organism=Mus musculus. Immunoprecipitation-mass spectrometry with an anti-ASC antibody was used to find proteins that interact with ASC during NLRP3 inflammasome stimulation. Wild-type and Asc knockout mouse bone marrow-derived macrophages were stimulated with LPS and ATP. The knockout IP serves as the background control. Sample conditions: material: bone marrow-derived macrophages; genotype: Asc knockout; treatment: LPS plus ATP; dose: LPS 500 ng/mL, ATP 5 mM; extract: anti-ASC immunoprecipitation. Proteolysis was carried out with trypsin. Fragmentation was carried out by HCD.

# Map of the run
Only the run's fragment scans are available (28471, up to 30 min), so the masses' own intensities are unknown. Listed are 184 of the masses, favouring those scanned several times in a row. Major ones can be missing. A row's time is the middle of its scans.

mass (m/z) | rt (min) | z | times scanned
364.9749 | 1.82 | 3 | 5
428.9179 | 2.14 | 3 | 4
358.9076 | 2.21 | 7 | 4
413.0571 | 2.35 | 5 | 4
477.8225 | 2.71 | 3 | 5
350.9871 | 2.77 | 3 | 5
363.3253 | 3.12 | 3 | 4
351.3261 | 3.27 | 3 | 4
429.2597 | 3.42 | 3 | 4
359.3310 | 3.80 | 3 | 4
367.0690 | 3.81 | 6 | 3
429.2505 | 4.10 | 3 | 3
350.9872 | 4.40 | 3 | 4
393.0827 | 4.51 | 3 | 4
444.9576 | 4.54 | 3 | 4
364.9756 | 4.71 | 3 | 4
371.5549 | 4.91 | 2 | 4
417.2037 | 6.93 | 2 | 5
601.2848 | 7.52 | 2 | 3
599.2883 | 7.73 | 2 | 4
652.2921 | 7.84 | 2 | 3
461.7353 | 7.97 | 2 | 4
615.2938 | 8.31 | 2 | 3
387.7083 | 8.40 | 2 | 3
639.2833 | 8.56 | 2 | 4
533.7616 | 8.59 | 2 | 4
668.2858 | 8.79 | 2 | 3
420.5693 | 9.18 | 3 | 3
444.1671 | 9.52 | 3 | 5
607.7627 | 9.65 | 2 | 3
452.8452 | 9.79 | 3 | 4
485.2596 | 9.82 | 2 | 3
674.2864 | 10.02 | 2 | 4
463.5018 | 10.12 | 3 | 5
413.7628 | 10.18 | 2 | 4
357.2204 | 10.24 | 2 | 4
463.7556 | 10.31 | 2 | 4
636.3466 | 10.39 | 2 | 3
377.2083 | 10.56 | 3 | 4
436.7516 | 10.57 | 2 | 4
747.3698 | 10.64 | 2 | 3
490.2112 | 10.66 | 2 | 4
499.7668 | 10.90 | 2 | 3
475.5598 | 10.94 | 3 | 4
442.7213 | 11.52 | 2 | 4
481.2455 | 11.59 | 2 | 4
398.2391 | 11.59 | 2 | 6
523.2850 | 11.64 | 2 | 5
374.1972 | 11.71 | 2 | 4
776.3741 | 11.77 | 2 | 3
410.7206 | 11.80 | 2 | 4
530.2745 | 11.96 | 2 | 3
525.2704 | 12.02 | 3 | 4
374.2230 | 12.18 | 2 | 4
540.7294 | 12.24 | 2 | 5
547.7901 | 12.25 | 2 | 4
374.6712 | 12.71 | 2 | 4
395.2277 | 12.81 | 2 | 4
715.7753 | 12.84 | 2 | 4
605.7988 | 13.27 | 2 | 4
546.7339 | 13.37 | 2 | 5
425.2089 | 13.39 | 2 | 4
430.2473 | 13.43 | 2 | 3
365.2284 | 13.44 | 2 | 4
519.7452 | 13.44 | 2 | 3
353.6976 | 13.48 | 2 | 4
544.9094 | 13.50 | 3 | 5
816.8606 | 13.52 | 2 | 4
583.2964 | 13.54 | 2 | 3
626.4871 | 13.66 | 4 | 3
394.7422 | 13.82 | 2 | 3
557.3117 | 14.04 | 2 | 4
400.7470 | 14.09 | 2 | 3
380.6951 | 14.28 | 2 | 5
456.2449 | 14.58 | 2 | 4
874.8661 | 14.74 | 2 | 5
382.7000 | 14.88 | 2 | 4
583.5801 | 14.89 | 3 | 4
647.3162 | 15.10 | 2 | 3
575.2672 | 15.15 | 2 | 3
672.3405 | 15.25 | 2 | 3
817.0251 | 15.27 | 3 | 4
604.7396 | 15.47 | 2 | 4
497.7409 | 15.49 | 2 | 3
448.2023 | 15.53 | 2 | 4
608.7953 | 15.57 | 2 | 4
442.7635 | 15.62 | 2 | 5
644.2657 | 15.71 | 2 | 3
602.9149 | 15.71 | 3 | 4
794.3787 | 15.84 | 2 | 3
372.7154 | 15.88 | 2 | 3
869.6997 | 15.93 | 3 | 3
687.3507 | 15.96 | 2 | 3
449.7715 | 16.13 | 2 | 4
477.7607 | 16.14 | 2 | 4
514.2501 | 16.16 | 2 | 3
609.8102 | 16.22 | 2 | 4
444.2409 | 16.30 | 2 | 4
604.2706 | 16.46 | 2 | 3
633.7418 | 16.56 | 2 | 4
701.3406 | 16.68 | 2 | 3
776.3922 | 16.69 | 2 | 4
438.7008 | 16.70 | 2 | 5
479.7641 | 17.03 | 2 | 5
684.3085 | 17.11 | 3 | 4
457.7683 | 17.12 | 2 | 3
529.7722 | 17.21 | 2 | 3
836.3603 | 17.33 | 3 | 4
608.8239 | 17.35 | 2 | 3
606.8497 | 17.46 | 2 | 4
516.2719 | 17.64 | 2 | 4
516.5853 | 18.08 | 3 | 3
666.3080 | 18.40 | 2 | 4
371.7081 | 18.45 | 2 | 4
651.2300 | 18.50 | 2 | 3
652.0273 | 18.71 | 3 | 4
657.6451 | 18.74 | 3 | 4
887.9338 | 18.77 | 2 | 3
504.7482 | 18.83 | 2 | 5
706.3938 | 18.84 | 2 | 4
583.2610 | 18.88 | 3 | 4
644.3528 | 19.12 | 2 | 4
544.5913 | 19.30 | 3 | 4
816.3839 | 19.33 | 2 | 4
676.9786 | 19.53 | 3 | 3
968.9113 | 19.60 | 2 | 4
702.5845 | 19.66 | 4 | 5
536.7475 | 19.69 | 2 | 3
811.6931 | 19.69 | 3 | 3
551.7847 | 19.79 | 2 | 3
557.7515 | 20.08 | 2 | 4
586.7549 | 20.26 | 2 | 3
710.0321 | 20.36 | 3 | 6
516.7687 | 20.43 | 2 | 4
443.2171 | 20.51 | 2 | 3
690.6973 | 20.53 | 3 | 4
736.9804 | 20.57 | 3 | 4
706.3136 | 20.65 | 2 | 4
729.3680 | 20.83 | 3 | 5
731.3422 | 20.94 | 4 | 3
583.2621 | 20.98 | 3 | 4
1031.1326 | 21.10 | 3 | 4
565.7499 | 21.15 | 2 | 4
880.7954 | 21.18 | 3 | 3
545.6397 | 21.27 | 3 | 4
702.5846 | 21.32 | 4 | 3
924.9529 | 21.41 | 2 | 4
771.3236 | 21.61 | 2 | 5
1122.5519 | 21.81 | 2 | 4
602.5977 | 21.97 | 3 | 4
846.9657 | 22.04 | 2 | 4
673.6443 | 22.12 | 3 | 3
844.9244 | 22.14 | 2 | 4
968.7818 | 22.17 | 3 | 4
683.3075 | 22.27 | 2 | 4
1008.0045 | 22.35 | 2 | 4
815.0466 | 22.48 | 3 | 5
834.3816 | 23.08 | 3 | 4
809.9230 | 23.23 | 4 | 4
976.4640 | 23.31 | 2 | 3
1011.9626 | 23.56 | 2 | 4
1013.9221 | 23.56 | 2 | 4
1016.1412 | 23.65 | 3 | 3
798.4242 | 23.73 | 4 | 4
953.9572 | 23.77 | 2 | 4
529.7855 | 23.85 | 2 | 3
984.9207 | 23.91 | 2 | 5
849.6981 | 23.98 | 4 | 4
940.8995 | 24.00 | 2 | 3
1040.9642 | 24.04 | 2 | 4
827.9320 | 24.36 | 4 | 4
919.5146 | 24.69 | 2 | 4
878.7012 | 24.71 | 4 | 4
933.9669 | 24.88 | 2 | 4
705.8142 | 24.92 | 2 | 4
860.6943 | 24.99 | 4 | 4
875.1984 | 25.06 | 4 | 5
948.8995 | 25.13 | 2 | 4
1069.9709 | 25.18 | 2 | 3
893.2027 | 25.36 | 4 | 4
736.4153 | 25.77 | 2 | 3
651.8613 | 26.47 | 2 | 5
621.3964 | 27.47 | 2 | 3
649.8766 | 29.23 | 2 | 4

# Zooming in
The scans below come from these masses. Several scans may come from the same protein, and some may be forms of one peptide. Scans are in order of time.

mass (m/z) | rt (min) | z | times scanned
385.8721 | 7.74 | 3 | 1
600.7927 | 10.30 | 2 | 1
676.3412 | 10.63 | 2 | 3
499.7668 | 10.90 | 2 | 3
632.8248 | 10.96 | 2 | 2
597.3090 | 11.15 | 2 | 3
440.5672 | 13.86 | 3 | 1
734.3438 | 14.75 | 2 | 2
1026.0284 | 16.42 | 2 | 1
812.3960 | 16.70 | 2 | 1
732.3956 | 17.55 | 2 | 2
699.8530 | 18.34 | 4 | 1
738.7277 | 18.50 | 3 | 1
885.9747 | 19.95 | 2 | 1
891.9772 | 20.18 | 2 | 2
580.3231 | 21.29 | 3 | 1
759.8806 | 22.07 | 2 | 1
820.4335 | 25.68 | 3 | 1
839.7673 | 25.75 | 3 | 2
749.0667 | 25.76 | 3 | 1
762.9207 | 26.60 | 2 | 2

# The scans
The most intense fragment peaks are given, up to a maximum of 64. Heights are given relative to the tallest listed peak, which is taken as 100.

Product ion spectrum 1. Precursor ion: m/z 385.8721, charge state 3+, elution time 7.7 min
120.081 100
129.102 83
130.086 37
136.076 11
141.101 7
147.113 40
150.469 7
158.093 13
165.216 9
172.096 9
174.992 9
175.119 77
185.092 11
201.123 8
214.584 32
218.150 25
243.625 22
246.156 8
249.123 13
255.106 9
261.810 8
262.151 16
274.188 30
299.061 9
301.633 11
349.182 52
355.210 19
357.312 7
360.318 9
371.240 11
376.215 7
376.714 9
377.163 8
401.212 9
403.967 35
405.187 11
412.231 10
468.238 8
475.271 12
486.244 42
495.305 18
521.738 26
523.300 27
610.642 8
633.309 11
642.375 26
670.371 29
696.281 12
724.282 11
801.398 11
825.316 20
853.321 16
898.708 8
Assignment: RPTPAFHSSR
ID confidence: 99%
Peak labels: 120.081 immonium F, 158.093 y1-NH3, 175.119 y1, 243.625 y4 2+, 262.151 y2, 349.182 y3, 355.210 b3, 468.238 y4-H2O, 486.244 y4, 495.305 a5, 523.300 b5, 633.309 y5, 642.375 a6, 670.371 b6, 801.398 y7

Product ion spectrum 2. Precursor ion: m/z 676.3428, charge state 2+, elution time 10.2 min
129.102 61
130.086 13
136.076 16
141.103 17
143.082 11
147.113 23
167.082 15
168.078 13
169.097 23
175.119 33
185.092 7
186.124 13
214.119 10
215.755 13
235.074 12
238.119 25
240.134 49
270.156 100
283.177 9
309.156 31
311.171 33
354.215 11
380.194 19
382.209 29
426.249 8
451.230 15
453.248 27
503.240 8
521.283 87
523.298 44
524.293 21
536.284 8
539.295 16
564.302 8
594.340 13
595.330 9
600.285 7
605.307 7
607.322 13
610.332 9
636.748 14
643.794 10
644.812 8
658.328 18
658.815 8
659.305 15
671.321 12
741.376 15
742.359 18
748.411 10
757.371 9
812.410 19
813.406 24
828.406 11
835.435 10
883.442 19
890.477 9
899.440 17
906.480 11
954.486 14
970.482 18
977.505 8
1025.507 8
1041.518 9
Assignment: AAPAAAAAM(ox)APP(ox)GPR
ID confidence: 40%
Also possible: AAPAAAAAM(ox)AP(ox)PGPR - 30%
Peak labels (first sequence): 143.082 b2, 175.119 y1, 214.119 internal AAA, 240.134 b3, 283.177 a4, 311.171 b4, 354.215 a5, 382.209 b5, 453.248 b6, 539.295 y5, 595.330 b8, 605.307 y13 2+, 610.332 y6, 742.359 b9, 757.371 y7, 813.406 b10, 828.406 y8, 899.440 y9, 906.480 y10-CH4SO, 970.482 y10, 1041.518 y11

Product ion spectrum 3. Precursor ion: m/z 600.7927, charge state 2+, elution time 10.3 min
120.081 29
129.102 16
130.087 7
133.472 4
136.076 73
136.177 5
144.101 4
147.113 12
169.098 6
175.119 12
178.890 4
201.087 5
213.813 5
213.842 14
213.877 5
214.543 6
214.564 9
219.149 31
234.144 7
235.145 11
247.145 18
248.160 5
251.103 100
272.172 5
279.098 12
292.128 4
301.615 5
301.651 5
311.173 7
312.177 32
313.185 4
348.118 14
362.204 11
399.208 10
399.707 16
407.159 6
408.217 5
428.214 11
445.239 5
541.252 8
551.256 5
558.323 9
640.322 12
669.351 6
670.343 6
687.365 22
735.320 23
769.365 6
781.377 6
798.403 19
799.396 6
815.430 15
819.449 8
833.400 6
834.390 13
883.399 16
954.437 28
Assignment: VFANEVNDHR
ID confidence: 99%
Peak labels: 120.081 immonium F, 175.119 y1, 219.149 a2, 247.145 b2, 312.177 y2, 541.252 y4, 551.256 y9 2+, 640.322 y5, 769.365 y6, 883.399 y7, 954.437 y8

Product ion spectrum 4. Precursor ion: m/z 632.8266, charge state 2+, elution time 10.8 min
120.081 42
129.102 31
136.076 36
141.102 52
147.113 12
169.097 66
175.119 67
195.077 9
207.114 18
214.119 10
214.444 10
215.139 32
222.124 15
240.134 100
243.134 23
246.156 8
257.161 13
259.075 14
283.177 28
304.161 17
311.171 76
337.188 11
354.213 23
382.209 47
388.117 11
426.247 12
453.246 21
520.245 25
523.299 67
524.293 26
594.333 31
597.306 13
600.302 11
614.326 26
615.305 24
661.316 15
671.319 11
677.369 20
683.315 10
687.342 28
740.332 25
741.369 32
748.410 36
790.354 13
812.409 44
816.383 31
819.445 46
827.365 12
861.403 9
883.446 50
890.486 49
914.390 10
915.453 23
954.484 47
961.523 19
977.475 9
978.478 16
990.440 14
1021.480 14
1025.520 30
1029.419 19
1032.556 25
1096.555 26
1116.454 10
Assignment: APAAAAAM(ox)APPGPR
ID confidence: 99%
Peak labels: 141.102 a2, 169.097 b2, 175.119 y1, 214.119 internal AAA, 222.124 b3-H2O, 240.134 b3, 283.177 a4, 311.171 b4, 354.213 a5, 382.209 b5, 426.247 y4, 453.246 b6, 523.299 y5, 594.333 y6, 597.306 y13 2+, 671.319 b8, 677.369 y7-CH4SO, 741.369 y7, 748.410 y8-CH4SO, 812.409 y8, 819.445 y9-CH4SO, 883.446 y9, 890.486 y10-CH4SO, 954.484 y10, 961.523 y11-CH4SO, 1025.520 y11, 1032.556 y12-CH4SO, 1096.555 y12

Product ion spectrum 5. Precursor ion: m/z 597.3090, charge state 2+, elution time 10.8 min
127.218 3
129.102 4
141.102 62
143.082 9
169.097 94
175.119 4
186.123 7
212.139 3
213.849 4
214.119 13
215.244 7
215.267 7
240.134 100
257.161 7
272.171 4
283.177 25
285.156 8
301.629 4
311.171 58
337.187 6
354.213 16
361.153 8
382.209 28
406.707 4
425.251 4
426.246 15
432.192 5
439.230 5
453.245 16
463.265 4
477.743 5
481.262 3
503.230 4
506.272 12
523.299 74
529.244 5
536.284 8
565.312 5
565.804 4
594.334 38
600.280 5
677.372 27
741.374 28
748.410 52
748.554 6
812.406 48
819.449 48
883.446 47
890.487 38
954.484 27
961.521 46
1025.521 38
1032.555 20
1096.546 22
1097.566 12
Against scan 4, this peptide measures about 71.04 Da lighter. Shared peaks include that scan's y5, y6, y7, y8, y9, y10, y11 and y12. Moved by the same mass: scan 4's b3 to 169.097 (b2 here), b4 to 240.134 (b3 here), b5 to 311.171 (b4 here), b6 to 382.209 (b5 here), b8 to 600.280 (b7 here).
Assignment: PAAAAAM(ox)APPGPR
ID confidence: 99%
Peak labels: 141.102 a2, 143.082 internal AA, 169.097 b2, 175.119 y1, 212.139 a3, 214.119 internal AAA, 240.134 b3, 272.171 y2, 283.177 a4, 285.156 internal AAAA, 311.171 b4, 354.213 a5, 361.153 internal AAAM(ox), 382.209 b5, 406.707 y8 2+, 425.251 a6, 426.246 y4, 453.245 b6, 477.743 y10 2+, 506.272 y5-NH3, 523.299 y5, 536.284 b7-CH4SO, 565.312 precursor-CH4SO 2+, 594.334 y6, 600.280 b7, 677.372 y7-CH4SO, 741.374 y7, 748.410 y8-CH4SO, 812.406 y8, 819.449 y9-CH4SO, 883.446 y9, 890.487 y10-CH4SO, 954.484 y10, 961.521 y11-CH4SO, 1025.521 y11, 1032.555 y12-CH4SO, 1096.546 y12

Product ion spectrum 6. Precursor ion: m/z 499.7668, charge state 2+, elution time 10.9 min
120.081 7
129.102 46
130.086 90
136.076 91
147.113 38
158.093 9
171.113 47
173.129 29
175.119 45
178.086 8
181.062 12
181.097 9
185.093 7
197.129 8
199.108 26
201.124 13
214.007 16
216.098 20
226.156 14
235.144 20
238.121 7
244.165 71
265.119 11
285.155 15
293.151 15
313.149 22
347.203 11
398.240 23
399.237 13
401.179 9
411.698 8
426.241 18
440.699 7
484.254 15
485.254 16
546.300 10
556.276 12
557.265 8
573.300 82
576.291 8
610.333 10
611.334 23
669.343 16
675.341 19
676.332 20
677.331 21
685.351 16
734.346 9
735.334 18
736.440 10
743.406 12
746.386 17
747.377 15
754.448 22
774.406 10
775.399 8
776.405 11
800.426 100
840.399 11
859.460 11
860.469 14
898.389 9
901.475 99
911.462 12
Assignment: PTGGLPETAR
ID confidence: 99%
Peak labels: 158.093 y1-NH3, 171.113 a2, 175.119 y1, 181.097 b2-H2O, 199.108 b2, 216.098 internal TGG, 238.121 b3-H2O, 285.155 a4, 313.149 b4, 347.203 y3, 556.276 y5-NH3, 573.300 y5, 743.406 y7, 800.426 y8, 901.475 y9

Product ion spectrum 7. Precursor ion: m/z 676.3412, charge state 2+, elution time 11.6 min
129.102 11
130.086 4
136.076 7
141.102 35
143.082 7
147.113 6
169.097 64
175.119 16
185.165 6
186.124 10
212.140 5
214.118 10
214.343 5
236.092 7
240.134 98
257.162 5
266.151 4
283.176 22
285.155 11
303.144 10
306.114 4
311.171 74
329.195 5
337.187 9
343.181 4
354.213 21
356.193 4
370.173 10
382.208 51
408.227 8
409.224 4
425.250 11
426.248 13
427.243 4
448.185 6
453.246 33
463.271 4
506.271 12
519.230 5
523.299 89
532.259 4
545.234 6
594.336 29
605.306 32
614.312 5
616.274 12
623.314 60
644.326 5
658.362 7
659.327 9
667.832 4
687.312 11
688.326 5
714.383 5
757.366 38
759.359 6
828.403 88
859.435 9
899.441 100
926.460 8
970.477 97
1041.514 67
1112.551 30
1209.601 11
Compared with scan 4, this peptide measures about 87.03 Da heavier. The peaks in common include scan 4's y1, y4, y5 and y6. Shifted by that mass: that scan's y7 to 828.403 (y8 here), y8 to 899.441 (y9 here), y9 to 970.477 (y10 here), y10 to 1041.514 (y11 here), y11 to 1112.551 (y12 here).
Assignment: AAPAAAAAM(diox)APPGPR
ID confidence: 90%
Peak labels: 141.102 internal AP-CO, 143.082 b2, 169.097 internal AP, 175.119 y1, 212.140 a3, 214.118 internal AAA, 240.134 b3, 266.151 internal APP, 283.176 a4, 285.155 internal AAAA, 306.114 internal AAM(diox), 311.171 b4, 329.195 y3, 354.213 a5, 382.208 b5, 409.224 y4-NH3, 425.250 a6, 426.248 y4, 453.246 b6, 506.271 b7-H2O, 523.299 y5, 594.336 y6, 605.306 y13 2+, 667.832 precursor-NH3 2+, 757.366 y7, 828.403 y8, 899.441 y9, 970.477 y10, 1041.514 y11, 1112.551 y12, 1209.601 y13

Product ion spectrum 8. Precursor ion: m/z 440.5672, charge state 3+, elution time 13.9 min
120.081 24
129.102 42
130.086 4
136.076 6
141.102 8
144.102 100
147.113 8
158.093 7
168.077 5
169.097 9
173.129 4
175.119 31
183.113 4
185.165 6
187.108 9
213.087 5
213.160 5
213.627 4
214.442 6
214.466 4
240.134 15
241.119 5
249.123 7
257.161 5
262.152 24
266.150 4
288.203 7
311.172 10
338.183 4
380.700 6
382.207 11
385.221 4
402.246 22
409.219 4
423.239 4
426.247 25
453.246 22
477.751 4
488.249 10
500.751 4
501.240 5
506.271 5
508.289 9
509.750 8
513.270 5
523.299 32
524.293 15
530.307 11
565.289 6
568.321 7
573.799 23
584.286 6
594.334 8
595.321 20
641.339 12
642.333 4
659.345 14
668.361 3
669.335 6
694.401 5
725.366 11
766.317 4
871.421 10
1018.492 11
Relative to scan 7, this peptide measures about 31.99 Da lighter. The peaks in common include scan 7's b3, b4, b5, b6, y1, y4, y5 and y6.
Assignment: AAPAAAAAMAPPGPR
ID confidence: 99%
Peak labels: 158.093 y1-NH3, 175.119 y1, 213.627 y4 2+, 240.134 b3, 262.152 y5 2+, 266.150 internal APP, 311.172 b4, 382.207 b5, 409.219 y4-NH3, 426.247 y4, 453.246 b6, 506.271 b7-H2O, 523.299 y5, 594.334 y6, 595.321 b8

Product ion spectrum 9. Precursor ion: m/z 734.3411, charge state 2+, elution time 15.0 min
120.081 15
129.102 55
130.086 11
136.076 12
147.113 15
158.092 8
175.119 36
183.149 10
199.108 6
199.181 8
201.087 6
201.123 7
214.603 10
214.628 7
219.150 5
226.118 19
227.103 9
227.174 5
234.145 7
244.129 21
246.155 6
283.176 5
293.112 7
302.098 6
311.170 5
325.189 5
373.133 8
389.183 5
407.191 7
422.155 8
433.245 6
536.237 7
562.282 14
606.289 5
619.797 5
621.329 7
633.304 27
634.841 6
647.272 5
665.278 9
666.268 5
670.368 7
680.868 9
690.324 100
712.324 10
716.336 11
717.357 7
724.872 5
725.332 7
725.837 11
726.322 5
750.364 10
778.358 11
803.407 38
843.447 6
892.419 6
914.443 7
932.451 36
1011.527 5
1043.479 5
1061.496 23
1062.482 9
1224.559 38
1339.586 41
Assignment: KDYEEIGPSIC[+58.0055]R
ID confidence: 90%
Peak labels: 136.076 immonium Y, 158.092 y1-NH3, 175.119 y1, 201.123 internal SI, 226.118 b2-H2O, 227.103 b2-NH3, 244.129 b2, 293.112 internal YE, 389.183 b3-H2O, 407.191 b3, 422.155 internal YEE, 536.237 b4, 633.304 y5, 647.272 b5-H2O, 665.278 b5, 690.324 y6, 725.332 precursor-H2O 2+, 725.837 precursor-NH3 2+, 750.364 a6, 778.358 b6, 803.407 y7, 1043.479 y9-H2O, 1061.496 y9, 1224.559 y10, 1339.586 y11

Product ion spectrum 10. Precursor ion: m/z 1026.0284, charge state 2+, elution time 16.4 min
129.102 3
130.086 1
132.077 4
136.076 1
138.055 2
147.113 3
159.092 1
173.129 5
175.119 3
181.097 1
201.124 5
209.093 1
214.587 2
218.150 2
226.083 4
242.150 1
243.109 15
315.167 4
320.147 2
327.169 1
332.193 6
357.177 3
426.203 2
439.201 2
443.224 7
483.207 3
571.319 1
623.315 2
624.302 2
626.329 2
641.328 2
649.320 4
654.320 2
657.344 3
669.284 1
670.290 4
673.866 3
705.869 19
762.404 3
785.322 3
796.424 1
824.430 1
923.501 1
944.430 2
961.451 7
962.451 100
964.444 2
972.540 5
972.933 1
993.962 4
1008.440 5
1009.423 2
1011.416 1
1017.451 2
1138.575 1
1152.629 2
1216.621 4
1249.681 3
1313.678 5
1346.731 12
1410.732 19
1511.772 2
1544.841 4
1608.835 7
Assignment: SLNQPTPPPM(ox)PILSQSEAK
ID confidence: 99%
Peak labels: 129.102 y1-H2O, 130.086 y1-NH3, 147.113 y1, 173.129 a2, 201.124 b2, 218.150 y2, 315.167 b3, 327.169 internal QPT, 426.203 b4-NH3, 439.201 internal PPPM(ox), 443.224 b4, 623.315 b6-H2O, 624.302 b6-NH3, 641.328 b6, 649.320 y6, 657.344 y12 2+, 673.866 y13-CH4SO 2+, 705.869 y13 2+, 762.404 y7, 972.540 y9, 1152.629 y11-CH4SO, 1216.621 y11, 1249.681 y12-CH4SO, 1313.678 y12, 1346.731 y13-CH4SO, 1410.732 y13, 1511.772 y14, 1544.841 y15-CH4SO, 1608.835 y15

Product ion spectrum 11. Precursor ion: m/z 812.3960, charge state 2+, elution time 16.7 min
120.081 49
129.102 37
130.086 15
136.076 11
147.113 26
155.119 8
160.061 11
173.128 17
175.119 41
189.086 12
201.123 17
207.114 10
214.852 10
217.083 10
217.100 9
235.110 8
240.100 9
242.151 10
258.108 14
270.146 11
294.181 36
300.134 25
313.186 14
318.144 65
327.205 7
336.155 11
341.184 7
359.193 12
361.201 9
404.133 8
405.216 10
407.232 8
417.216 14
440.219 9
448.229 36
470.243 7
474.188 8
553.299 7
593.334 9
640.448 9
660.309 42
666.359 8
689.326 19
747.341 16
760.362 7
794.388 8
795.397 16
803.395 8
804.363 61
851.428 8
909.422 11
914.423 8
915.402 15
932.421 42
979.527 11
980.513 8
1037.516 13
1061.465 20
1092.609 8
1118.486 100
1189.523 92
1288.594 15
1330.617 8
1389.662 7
Assignment: SEEQLK(cm)EEGIEFK
ID confidence: 65%
Peak labels: 120.081 immonium F, 129.102 y1-H2O, 130.086 y1-NH3, 147.113 y1, 189.086 a2, 217.083 b2, 294.181 y2, 405.216 y3-H2O, 417.216 y7-H2O 2+, 474.188 b4, 593.334 y5, 760.362 y12-NH3 2+, 803.395 precursor-H2O 2+, 851.428 y7, 1037.516 y8, 1330.617 b11, 1389.662 y11-H2O

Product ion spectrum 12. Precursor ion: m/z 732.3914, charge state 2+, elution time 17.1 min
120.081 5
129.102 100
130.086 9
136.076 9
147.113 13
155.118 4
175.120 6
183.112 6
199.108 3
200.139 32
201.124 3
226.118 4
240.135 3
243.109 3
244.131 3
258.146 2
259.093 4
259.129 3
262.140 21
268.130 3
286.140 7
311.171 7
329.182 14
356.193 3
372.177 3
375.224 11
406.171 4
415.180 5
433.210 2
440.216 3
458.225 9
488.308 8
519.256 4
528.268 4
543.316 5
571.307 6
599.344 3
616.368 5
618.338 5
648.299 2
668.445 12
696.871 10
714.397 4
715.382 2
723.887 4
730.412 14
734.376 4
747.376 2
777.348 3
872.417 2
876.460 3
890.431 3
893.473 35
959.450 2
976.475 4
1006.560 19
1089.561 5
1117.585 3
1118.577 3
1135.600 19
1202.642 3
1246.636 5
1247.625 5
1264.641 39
Assignment: AKEEIYNQLLDK
ID confidence: 99%
Peak labels: 129.102 y1-H2O, 130.086 y1-NH3, 136.076 immonium Y, 147.113 y1, 183.112 b2-NH3, 200.139 b2, 240.135 internal KE-H2O, 243.109 internal NQ, 244.131 y2-H2O, 258.146 internal KE, 259.093 internal EE, 262.140 y2, 311.171 b3-H2O, 329.182 b3, 356.193 internal NQL, 372.177 internal EEI, 375.224 y3, 406.171 internal YNQ, 440.216 b4-H2O, 458.225 b4, 488.308 y4, 519.256 internal IYNQ, 543.316 a5, 571.307 b5, 599.344 y5-NH3, 616.368 y5, 696.871 y11 2+, 730.412 y6, 734.376 b6, 893.473 y7, 959.450 b8-NH3, 976.475 b8, 1006.560 y8, 1089.561 b9, 1117.585 y9-H2O, 1118.577 y9-NH3, 1135.600 y9, 1202.642 b10, 1246.636 y10-H2O, 1247.625 y10-NH3, 1264.641 y10

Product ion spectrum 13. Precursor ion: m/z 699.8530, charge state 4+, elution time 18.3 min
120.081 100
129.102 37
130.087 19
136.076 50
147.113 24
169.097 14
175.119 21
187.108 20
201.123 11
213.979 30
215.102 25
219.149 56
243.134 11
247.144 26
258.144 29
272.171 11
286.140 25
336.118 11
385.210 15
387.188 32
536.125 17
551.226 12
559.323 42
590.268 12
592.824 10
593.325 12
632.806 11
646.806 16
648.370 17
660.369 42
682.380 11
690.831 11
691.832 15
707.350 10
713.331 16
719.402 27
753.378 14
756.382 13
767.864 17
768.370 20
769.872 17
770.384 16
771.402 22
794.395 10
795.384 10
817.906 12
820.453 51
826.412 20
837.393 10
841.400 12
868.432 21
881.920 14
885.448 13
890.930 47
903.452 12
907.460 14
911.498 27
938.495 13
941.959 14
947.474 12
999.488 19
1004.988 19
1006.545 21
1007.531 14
Assignment: VFANEVNDHRDQIIELDQTGNQLK
ID confidence: 90%
Peak labels: 120.081 immonium F, 129.102 y1-H2O, 130.087 y1-NH3, 147.113 y1, 219.149 a2, 247.144 b2, 559.323 y5, 660.369 y6, 713.331 b12 2+, 769.872 b13 2+, 771.402 y7-NH3, 817.906 b14-NH3 2+, 826.412 b14 2+, 881.920 b15-H2O 2+, 885.448 y8-H2O, 890.930 b15 2+, 903.452 y8, 947.474 b16 2+, 1004.988 b17 2+

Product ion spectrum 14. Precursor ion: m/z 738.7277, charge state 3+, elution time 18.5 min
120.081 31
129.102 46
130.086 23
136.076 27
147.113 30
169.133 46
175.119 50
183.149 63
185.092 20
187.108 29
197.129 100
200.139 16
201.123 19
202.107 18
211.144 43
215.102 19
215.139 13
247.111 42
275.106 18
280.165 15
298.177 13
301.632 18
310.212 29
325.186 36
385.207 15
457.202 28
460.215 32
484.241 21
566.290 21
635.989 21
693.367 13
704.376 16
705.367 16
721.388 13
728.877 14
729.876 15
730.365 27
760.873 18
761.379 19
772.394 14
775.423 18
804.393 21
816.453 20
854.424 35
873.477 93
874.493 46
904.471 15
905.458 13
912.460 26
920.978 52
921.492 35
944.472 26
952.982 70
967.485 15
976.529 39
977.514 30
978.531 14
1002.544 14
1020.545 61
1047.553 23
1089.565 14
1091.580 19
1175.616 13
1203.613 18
Assignment: VPLPSLSPTM(ox)QAGTIARW(ox)EK
ID confidence: 70%
Peak labels: 129.102 y1-H2O, 130.086 y1-NH3, 147.113 y1, 169.133 a2, 197.129 b2, 280.165 internal LPS-H2O, 298.177 internal LPS, 310.212 b3, 385.207 internal PSLS, 460.215 y3-H2O, 705.367 y5, 728.877 y13-CH4SO 2+, 760.873 y13 2+, 761.379 y13 2+ isotope, 772.394 y14-CH4SO 2+, 804.393 y14 2+, 874.493 b9-H2O, 920.978 y17-CH4SO 2+, 944.472 y17-NH3 2+, 952.982 y17 2+, 976.529 y8, 1047.553 y9, 1175.616 y10

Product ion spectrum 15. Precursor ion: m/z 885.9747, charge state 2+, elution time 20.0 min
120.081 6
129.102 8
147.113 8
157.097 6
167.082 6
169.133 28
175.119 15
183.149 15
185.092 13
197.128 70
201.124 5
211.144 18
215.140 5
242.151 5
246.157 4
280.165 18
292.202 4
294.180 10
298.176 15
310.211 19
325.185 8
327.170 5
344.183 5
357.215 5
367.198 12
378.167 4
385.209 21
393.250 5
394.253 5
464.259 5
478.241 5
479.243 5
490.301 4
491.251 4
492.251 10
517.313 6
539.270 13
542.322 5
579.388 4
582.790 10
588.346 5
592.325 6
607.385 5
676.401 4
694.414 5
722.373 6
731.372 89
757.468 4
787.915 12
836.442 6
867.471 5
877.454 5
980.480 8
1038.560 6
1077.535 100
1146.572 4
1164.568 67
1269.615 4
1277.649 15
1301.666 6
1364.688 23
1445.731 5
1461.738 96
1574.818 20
Assignment: VPLPSLSPTM(diox)QAGTIAR
ID confidence: 85%
Peak labels: 157.097 internal PS-CO, 167.082 internal PS-H2O, 169.133 a2, 175.119 y1, 183.149 internal PL-CO, 185.092 internal PS, 197.128 b2, 201.124 internal SL, 211.144 internal PL, 215.140 internal TI, 246.157 y2, 280.165 internal LPS-H2O, 292.202 b3-H2O, 298.176 internal LPS, 310.211 b3, 385.209 internal PSLS, 517.313 y5, 539.270 y10 2+, 579.388 a6, 582.790 y11 2+, 588.346 y6, 607.385 b6, 676.401 b7-H2O, 694.414 b7, 722.373 y14-H2O 2+, 731.372 y14 2+, 787.915 y15 2+, 836.442 y16 2+, 877.454 precursor-NH3 2+, 980.480 y9, 1077.535 y10, 1164.568 y11, 1277.649 y12, 1364.688 y13, 1461.738 y14, 1574.818 y15

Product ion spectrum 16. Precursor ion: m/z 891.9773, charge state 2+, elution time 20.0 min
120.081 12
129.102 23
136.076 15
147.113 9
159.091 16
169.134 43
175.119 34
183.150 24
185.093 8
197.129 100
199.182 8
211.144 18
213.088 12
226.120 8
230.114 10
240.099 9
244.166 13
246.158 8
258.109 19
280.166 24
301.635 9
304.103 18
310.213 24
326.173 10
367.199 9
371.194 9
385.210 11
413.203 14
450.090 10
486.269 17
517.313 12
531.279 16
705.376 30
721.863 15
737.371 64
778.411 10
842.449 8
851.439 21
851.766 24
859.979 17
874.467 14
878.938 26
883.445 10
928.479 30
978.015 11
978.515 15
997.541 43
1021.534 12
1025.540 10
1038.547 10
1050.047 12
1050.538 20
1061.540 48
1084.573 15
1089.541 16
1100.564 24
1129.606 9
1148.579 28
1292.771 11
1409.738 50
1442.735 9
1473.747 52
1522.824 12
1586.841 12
Relative to scan 15, this peptide measures about 12.01 Da heavier. Shared peaks include scan 15's b2, b3, y1, y2 and y5. Shifted by that mass, divided by the ion's charge: scan 15's y14 to 1473.747, y14 2+ to 737.371, y15 to 1586.841, y16 2+ to 842.449.
Assignment: VPLPS(fo)LSPTM(ox)QAGTIAR
ID confidence: 85%
Peak labels: 169.134 a2, 175.119 y1, 197.129 b2, 230.114 internal AGT, 246.158 y2, 310.213 b3, 326.173 internal LPS(fo), 413.203 internal PS(fo)LS, 517.313 y5, 531.279 y10 2+, 705.376 y14-CH4SO 2+, 737.371 y14 2+, 842.449 y16 2+, 859.979 precursor-CH4SO 2+, 883.445 precursor-NH3 2+, 1061.540 y10, 1148.579 y11, 1409.738 y14-CH4SO, 1473.747 y14, 1522.824 y15-CH4SO, 1586.841 y15

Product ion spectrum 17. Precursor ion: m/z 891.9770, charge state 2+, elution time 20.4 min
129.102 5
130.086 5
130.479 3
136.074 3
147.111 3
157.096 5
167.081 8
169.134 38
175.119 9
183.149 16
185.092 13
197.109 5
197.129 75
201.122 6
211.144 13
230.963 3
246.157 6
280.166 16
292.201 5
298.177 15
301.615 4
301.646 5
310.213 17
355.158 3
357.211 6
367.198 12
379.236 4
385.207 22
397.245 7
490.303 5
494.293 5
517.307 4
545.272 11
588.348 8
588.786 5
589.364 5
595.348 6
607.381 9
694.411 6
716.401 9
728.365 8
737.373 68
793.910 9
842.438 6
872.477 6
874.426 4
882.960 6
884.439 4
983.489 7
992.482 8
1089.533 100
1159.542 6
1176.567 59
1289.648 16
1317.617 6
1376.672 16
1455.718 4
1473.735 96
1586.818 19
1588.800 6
The same precursor as scan 16 and at about the same time. A modification may sit on another residue here, which would move the fragments between the two sites. Shared peaks include that scan's b3, y1, y2, y5, y14, y14 2+, y15 and y16 2+.
Assignment: VPLPSLSPT(fo)M(ox)QAGTIAR
ID confidence: 90%
Peak labels: 157.096 internal PS-CO, 167.081 internal PS-H2O, 169.134 a2, 175.119 y1, 183.149 internal PL-CO, 185.092 internal PS, 197.129 b2, 201.122 internal SL, 211.144 internal PL, 246.157 y2, 280.166 internal LPS-H2O, 292.201 b3-H2O, 298.177 internal LPS, 310.213 b3, 385.207 internal PSLS, 494.293 b5, 517.307 y5, 545.272 y10 2+, 588.348 y6, 588.786 y11 2+, 589.364 b6-H2O, 595.348 internal PLPSLS, 607.381 b6, 694.411 b7, 716.401 y7, 728.365 y14-H2O 2+, 737.373 y14 2+, 793.910 y15 2+, 842.438 y16 2+, 882.960 precursor-H2O 2+, 992.482 y9, 1089.533 y10, 1159.542 y11-NH3, 1176.567 y11, 1289.648 y12, 1376.672 y13, 1455.718 y14-H2O, 1473.735 y14, 1586.818 y15

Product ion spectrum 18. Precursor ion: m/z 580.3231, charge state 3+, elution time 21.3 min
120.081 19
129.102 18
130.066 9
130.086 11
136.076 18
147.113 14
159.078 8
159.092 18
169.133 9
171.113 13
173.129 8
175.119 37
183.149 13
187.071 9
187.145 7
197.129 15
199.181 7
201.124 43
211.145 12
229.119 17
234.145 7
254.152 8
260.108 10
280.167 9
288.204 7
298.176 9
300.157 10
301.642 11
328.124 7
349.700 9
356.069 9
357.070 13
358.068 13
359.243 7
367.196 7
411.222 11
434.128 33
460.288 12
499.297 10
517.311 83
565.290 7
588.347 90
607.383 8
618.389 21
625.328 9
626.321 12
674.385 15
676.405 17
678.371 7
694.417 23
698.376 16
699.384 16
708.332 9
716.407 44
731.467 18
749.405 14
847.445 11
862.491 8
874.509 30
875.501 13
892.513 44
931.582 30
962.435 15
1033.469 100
Relative to scan 15, the neutral mass is about 31.99 Da lighter. Shared peaks include scan 15's b2, b6, b7, y1, y5 and y6.
Assignment: VPLPSLSPTMQAGTIAR
ID confidence: 99%
Peak labels: 169.133 a2, 175.119 y1, 197.129 b2, 280.167 internal LPS-H2O, 298.176 internal LPS, 349.700 y7-H2O 2+, 359.243 y3, 460.288 y4, 499.297 y5-H2O, 517.311 y5, 588.347 y6, 607.383 b6, 676.405 b7-H2O, 694.417 b7, 699.384 y7-NH3, 716.407 y7, 847.445 y8, 874.509 b9-H2O, 892.513 b9

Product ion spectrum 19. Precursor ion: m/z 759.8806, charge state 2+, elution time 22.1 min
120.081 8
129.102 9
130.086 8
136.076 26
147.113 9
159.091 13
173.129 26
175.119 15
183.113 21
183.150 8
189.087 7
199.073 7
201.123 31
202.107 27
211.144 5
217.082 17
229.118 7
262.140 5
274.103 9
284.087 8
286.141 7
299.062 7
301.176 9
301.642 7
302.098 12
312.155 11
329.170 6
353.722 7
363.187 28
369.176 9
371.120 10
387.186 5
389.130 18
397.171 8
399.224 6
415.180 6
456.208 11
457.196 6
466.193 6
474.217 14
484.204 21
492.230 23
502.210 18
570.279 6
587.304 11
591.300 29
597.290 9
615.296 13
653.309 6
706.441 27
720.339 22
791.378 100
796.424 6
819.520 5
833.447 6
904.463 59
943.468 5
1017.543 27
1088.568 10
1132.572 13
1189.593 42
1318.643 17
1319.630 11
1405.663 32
Assignment: ISEGDLIAEVETDK
ID confidence: 99%
Peak labels: 129.102 y1-H2O, 130.086 y1-NH3, 147.113 y1, 173.129 a2, 183.113 b2-H2O, 189.087 internal SE-CO, 199.073 internal SE-H2O, 201.123 b2, 217.082 internal SE, 229.118 internal DL, 262.140 y2, 274.103 internal SEG, 284.087 internal EGD-H2O, 286.141 internal GDL, 302.098 internal EGD, 312.155 b3-H2O, 363.187 y3, 369.176 b4-H2O, 387.186 b4, 389.130 internal SEGD, 399.224 internal GDLI, 415.180 internal EGDL, 474.217 y4-H2O, 484.204 b5-H2O, 492.230 y4, 502.210 b5, 587.304 a6, 591.300 y5, 597.290 b6-H2O, 615.296 b6, 720.339 y6, 791.378 y7, 904.463 y8, 1017.543 y9, 1132.572 y10, 1189.593 y11, 1318.643 y12, 1405.663 y13

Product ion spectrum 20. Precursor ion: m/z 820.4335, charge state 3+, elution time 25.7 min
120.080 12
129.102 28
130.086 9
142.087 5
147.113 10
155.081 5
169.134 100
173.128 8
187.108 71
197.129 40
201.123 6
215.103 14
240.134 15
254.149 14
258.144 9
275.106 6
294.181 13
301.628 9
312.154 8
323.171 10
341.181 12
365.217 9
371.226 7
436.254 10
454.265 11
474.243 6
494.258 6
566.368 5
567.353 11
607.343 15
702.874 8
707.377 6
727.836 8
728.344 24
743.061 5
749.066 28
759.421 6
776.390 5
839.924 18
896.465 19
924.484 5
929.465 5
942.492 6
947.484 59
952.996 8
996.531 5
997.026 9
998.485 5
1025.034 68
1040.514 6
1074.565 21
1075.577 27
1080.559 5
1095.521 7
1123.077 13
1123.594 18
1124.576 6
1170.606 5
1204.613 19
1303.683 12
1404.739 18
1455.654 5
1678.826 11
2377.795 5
Assignment: DVPVGSIIC[+58.0055]ITVEKPQDIEAFK
ID confidence: 90%
Peak labels: 120.080 immonium F, 129.102 y1-H2O, 130.086 y1-NH3, 147.113 y1, 169.134 internal VP-CO, 173.128 internal SI-CO, 187.108 a2, 197.129 internal VP, 201.123 internal SI, 215.103 b2, 240.134 internal EK-H2O, 254.149 internal PVG, 258.144 internal EK, 275.106 internal IC[+58.0055], 294.181 y2, 312.154 b3, 341.181 internal PVGS, 365.217 y3, 371.226 internal GSII, 454.265 internal VEKP, 474.243 y8 2+, 494.258 y4, 567.353 internal PVGSII, 607.343 y5, 702.874 y12 2+, 749.066 y20 3+, 759.421 y13 2+, 839.924 y14 2+, 896.465 y15 2+, 929.465 y8-H2O, 947.484 y8, 952.996 y16 2+, 996.531 y17 2+, 997.026 y17 2+ isotope, 1025.034 y18 2+, 1074.565 y19 2+, 1075.577 y9, 1123.077 y20 2+, 1204.613 y10, 1303.683 y11, 1404.739 y12, 1678.826 y14

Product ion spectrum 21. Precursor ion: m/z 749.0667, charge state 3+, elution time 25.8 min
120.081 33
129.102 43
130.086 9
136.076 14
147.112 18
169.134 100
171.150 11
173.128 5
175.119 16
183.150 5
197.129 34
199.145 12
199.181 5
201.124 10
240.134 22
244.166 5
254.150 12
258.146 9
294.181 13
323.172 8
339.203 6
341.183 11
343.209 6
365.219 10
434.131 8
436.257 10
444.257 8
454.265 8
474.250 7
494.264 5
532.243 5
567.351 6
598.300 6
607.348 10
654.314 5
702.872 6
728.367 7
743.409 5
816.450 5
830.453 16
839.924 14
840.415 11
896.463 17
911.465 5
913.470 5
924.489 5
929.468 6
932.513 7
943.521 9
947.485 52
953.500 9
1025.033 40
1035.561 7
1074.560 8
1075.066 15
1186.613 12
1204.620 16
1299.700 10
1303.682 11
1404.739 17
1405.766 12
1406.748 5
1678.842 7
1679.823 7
Against scan 20, this peptide measures about 214.10 Da lighter. Shared peaks include that scan's y11, y12, y12 2+, y14, y14 2+, y15 2+, y18 2+ and y19 2+.
Assignment: PVGSIIC[+58.0055]ITVEKPQDIEAFK
ID confidence: 90%
Peak labels: 120.081 immonium F, 129.102 y1-H2O, 130.086 y1-NH3, 147.112 y1, 169.134 a2, 173.128 internal SI-CO, 197.129 b2, 201.124 internal SI, 240.134 internal EK-H2O, 254.150 b3, 258.146 internal EK, 294.181 y2, 323.172 b4-H2O, 341.183 b4, 365.219 y3, 436.257 b5-H2O, 454.265 b5, 474.250 y8 2+, 494.264 y4, 567.351 b6, 607.348 y5, 654.314 internal PQDIEA, 702.872 y12 2+, 728.367 b7, 839.924 y14 2+, 896.463 y15 2+, 924.489 b9-H2O, 929.468 y8-H2O, 947.485 y8, 1025.033 y18 2+, 1074.560 y19 2+, 1075.066 y19 2+ isotope, 1186.613 y10-H2O, 1204.620 y10, 1303.682 y11, 1404.739 y12, 1678.842 y14

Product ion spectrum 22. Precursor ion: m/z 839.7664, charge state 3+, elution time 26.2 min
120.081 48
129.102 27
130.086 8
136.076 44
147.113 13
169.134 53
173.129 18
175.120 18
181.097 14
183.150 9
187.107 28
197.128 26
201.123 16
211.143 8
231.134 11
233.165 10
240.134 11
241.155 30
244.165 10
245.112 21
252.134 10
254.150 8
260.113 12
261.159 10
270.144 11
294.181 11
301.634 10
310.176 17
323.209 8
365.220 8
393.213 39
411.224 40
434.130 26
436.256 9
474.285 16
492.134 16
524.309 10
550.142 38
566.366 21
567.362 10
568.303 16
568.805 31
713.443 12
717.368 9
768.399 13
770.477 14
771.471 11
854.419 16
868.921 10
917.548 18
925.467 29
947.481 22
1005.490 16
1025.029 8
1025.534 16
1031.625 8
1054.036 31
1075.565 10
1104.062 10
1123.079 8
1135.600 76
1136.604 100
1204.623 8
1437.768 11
Assignment: unidentified

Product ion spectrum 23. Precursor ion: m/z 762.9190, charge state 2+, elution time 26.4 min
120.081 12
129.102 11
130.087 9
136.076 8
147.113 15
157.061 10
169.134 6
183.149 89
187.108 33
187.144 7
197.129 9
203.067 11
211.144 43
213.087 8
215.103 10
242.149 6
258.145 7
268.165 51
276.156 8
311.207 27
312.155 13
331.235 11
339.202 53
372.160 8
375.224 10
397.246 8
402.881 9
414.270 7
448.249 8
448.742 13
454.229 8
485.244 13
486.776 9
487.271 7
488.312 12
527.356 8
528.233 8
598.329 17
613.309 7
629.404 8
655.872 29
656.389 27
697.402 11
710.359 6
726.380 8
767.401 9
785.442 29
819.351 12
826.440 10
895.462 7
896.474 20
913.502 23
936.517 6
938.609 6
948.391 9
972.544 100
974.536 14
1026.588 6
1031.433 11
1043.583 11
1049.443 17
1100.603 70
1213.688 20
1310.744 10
Assignment: DVPLGAPLC[+58.0055]IIVEK
ID confidence: 90%
Peak labels: 129.102 y1-H2O, 130.087 y1-NH3, 147.113 y1, 187.108 a2, 215.103 b2, 242.149 internal LGA, 258.145 y2-H2O, 268.165 internal PLG, 276.156 y2, 312.155 b3, 339.202 internal PLGA, 372.160 internal PLC[+58.0055], 375.224 y3, 485.244 internal PLC[+58.0055]I, 486.776 y8 2+, 488.312 y4, 598.329 internal PLC[+58.0055]II, 655.872 y12 2+, 972.544 y8, 1043.583 y9, 1100.603 y10, 1213.688 y11, 1310.744 y12

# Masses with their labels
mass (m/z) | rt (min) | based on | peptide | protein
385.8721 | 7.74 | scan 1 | RPTPAFHSSR | Macf1
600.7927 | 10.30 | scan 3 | VFANEVNDHR | Macf1
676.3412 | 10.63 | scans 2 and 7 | AAPAAAAAM(diox)APPGPR | Dlat
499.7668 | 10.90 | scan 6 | PTGGLPETAR | Macf1
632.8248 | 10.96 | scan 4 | APAAAAAM(ox)APPGPR | Dlat
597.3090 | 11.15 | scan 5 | PAAAAAM(ox)APPGPR | Dlat
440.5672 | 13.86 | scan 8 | AAPAAAAAMAPPGPR | Dlat
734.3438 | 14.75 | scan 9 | KDYEEIGPSIC[+58.0055]R | Actr3
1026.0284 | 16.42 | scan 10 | SLNQPTPPPM(ox)PILSQSEAK | Macf1
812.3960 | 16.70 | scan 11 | SEEQLK(cm)EEGIEFK (uncertain) | Dld, if the peptide is right
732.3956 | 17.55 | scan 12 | AKEEIYNQLLDK | Macf1
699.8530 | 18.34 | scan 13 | VFANEVNDHRDQIIELDQTGNQLK | Macf1
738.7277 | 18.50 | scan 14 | VPLPSLSPTM(ox)QAGTIARW(ox)EK (uncertain) | Dlat, if the peptide is right
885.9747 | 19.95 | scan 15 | VPLPSLSPTM(diox)QAGTIAR | Dlat
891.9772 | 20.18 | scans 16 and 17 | VPLPSLSPT(fo)M(ox)QAGTIAR | Dlat
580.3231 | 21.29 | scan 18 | VPLPSLSPTMQAGTIAR | Dlat
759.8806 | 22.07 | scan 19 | ISEGDLIAEVETDK | Dlat
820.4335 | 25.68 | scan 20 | DVPVGSIIC[+58.0055]ITVEKPQDIEAFK | Dlat
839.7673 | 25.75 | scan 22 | not assigned | -
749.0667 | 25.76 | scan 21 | PVGSIIC[+58.0055]ITVEKPQDIEAFK | Dlat
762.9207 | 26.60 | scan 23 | DVPLGAPLC[+58.0055]IIVEK | Dlat

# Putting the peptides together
- Scans 1, 3, 6, 10, 12 and 13: 6 peptides of Microtubule-actin cross-linking factor 1, isoforms 1/2/3/4 (Macf1, Q9QXZ0). These scans cover residues 6316-6325, 6340-6351, 6443-6466, 6923-6941 and 7237-7246 of its 7354 residues.
- Scans 4, 5, 7, 8, 15, 16, 17, 18, 19, 20, 21 and 23: 8 peptides of Dihydrolipoyllysine-residue acetyltransferase component of pyruvate dehydrogenase complex, mitochondrial (Dlat, Q8BMF4). These scans cover residues 93-109, 118-131, 155-176, 282-295 and 392-406 of its 642 residues. Scans 2 and 14 may belong here too.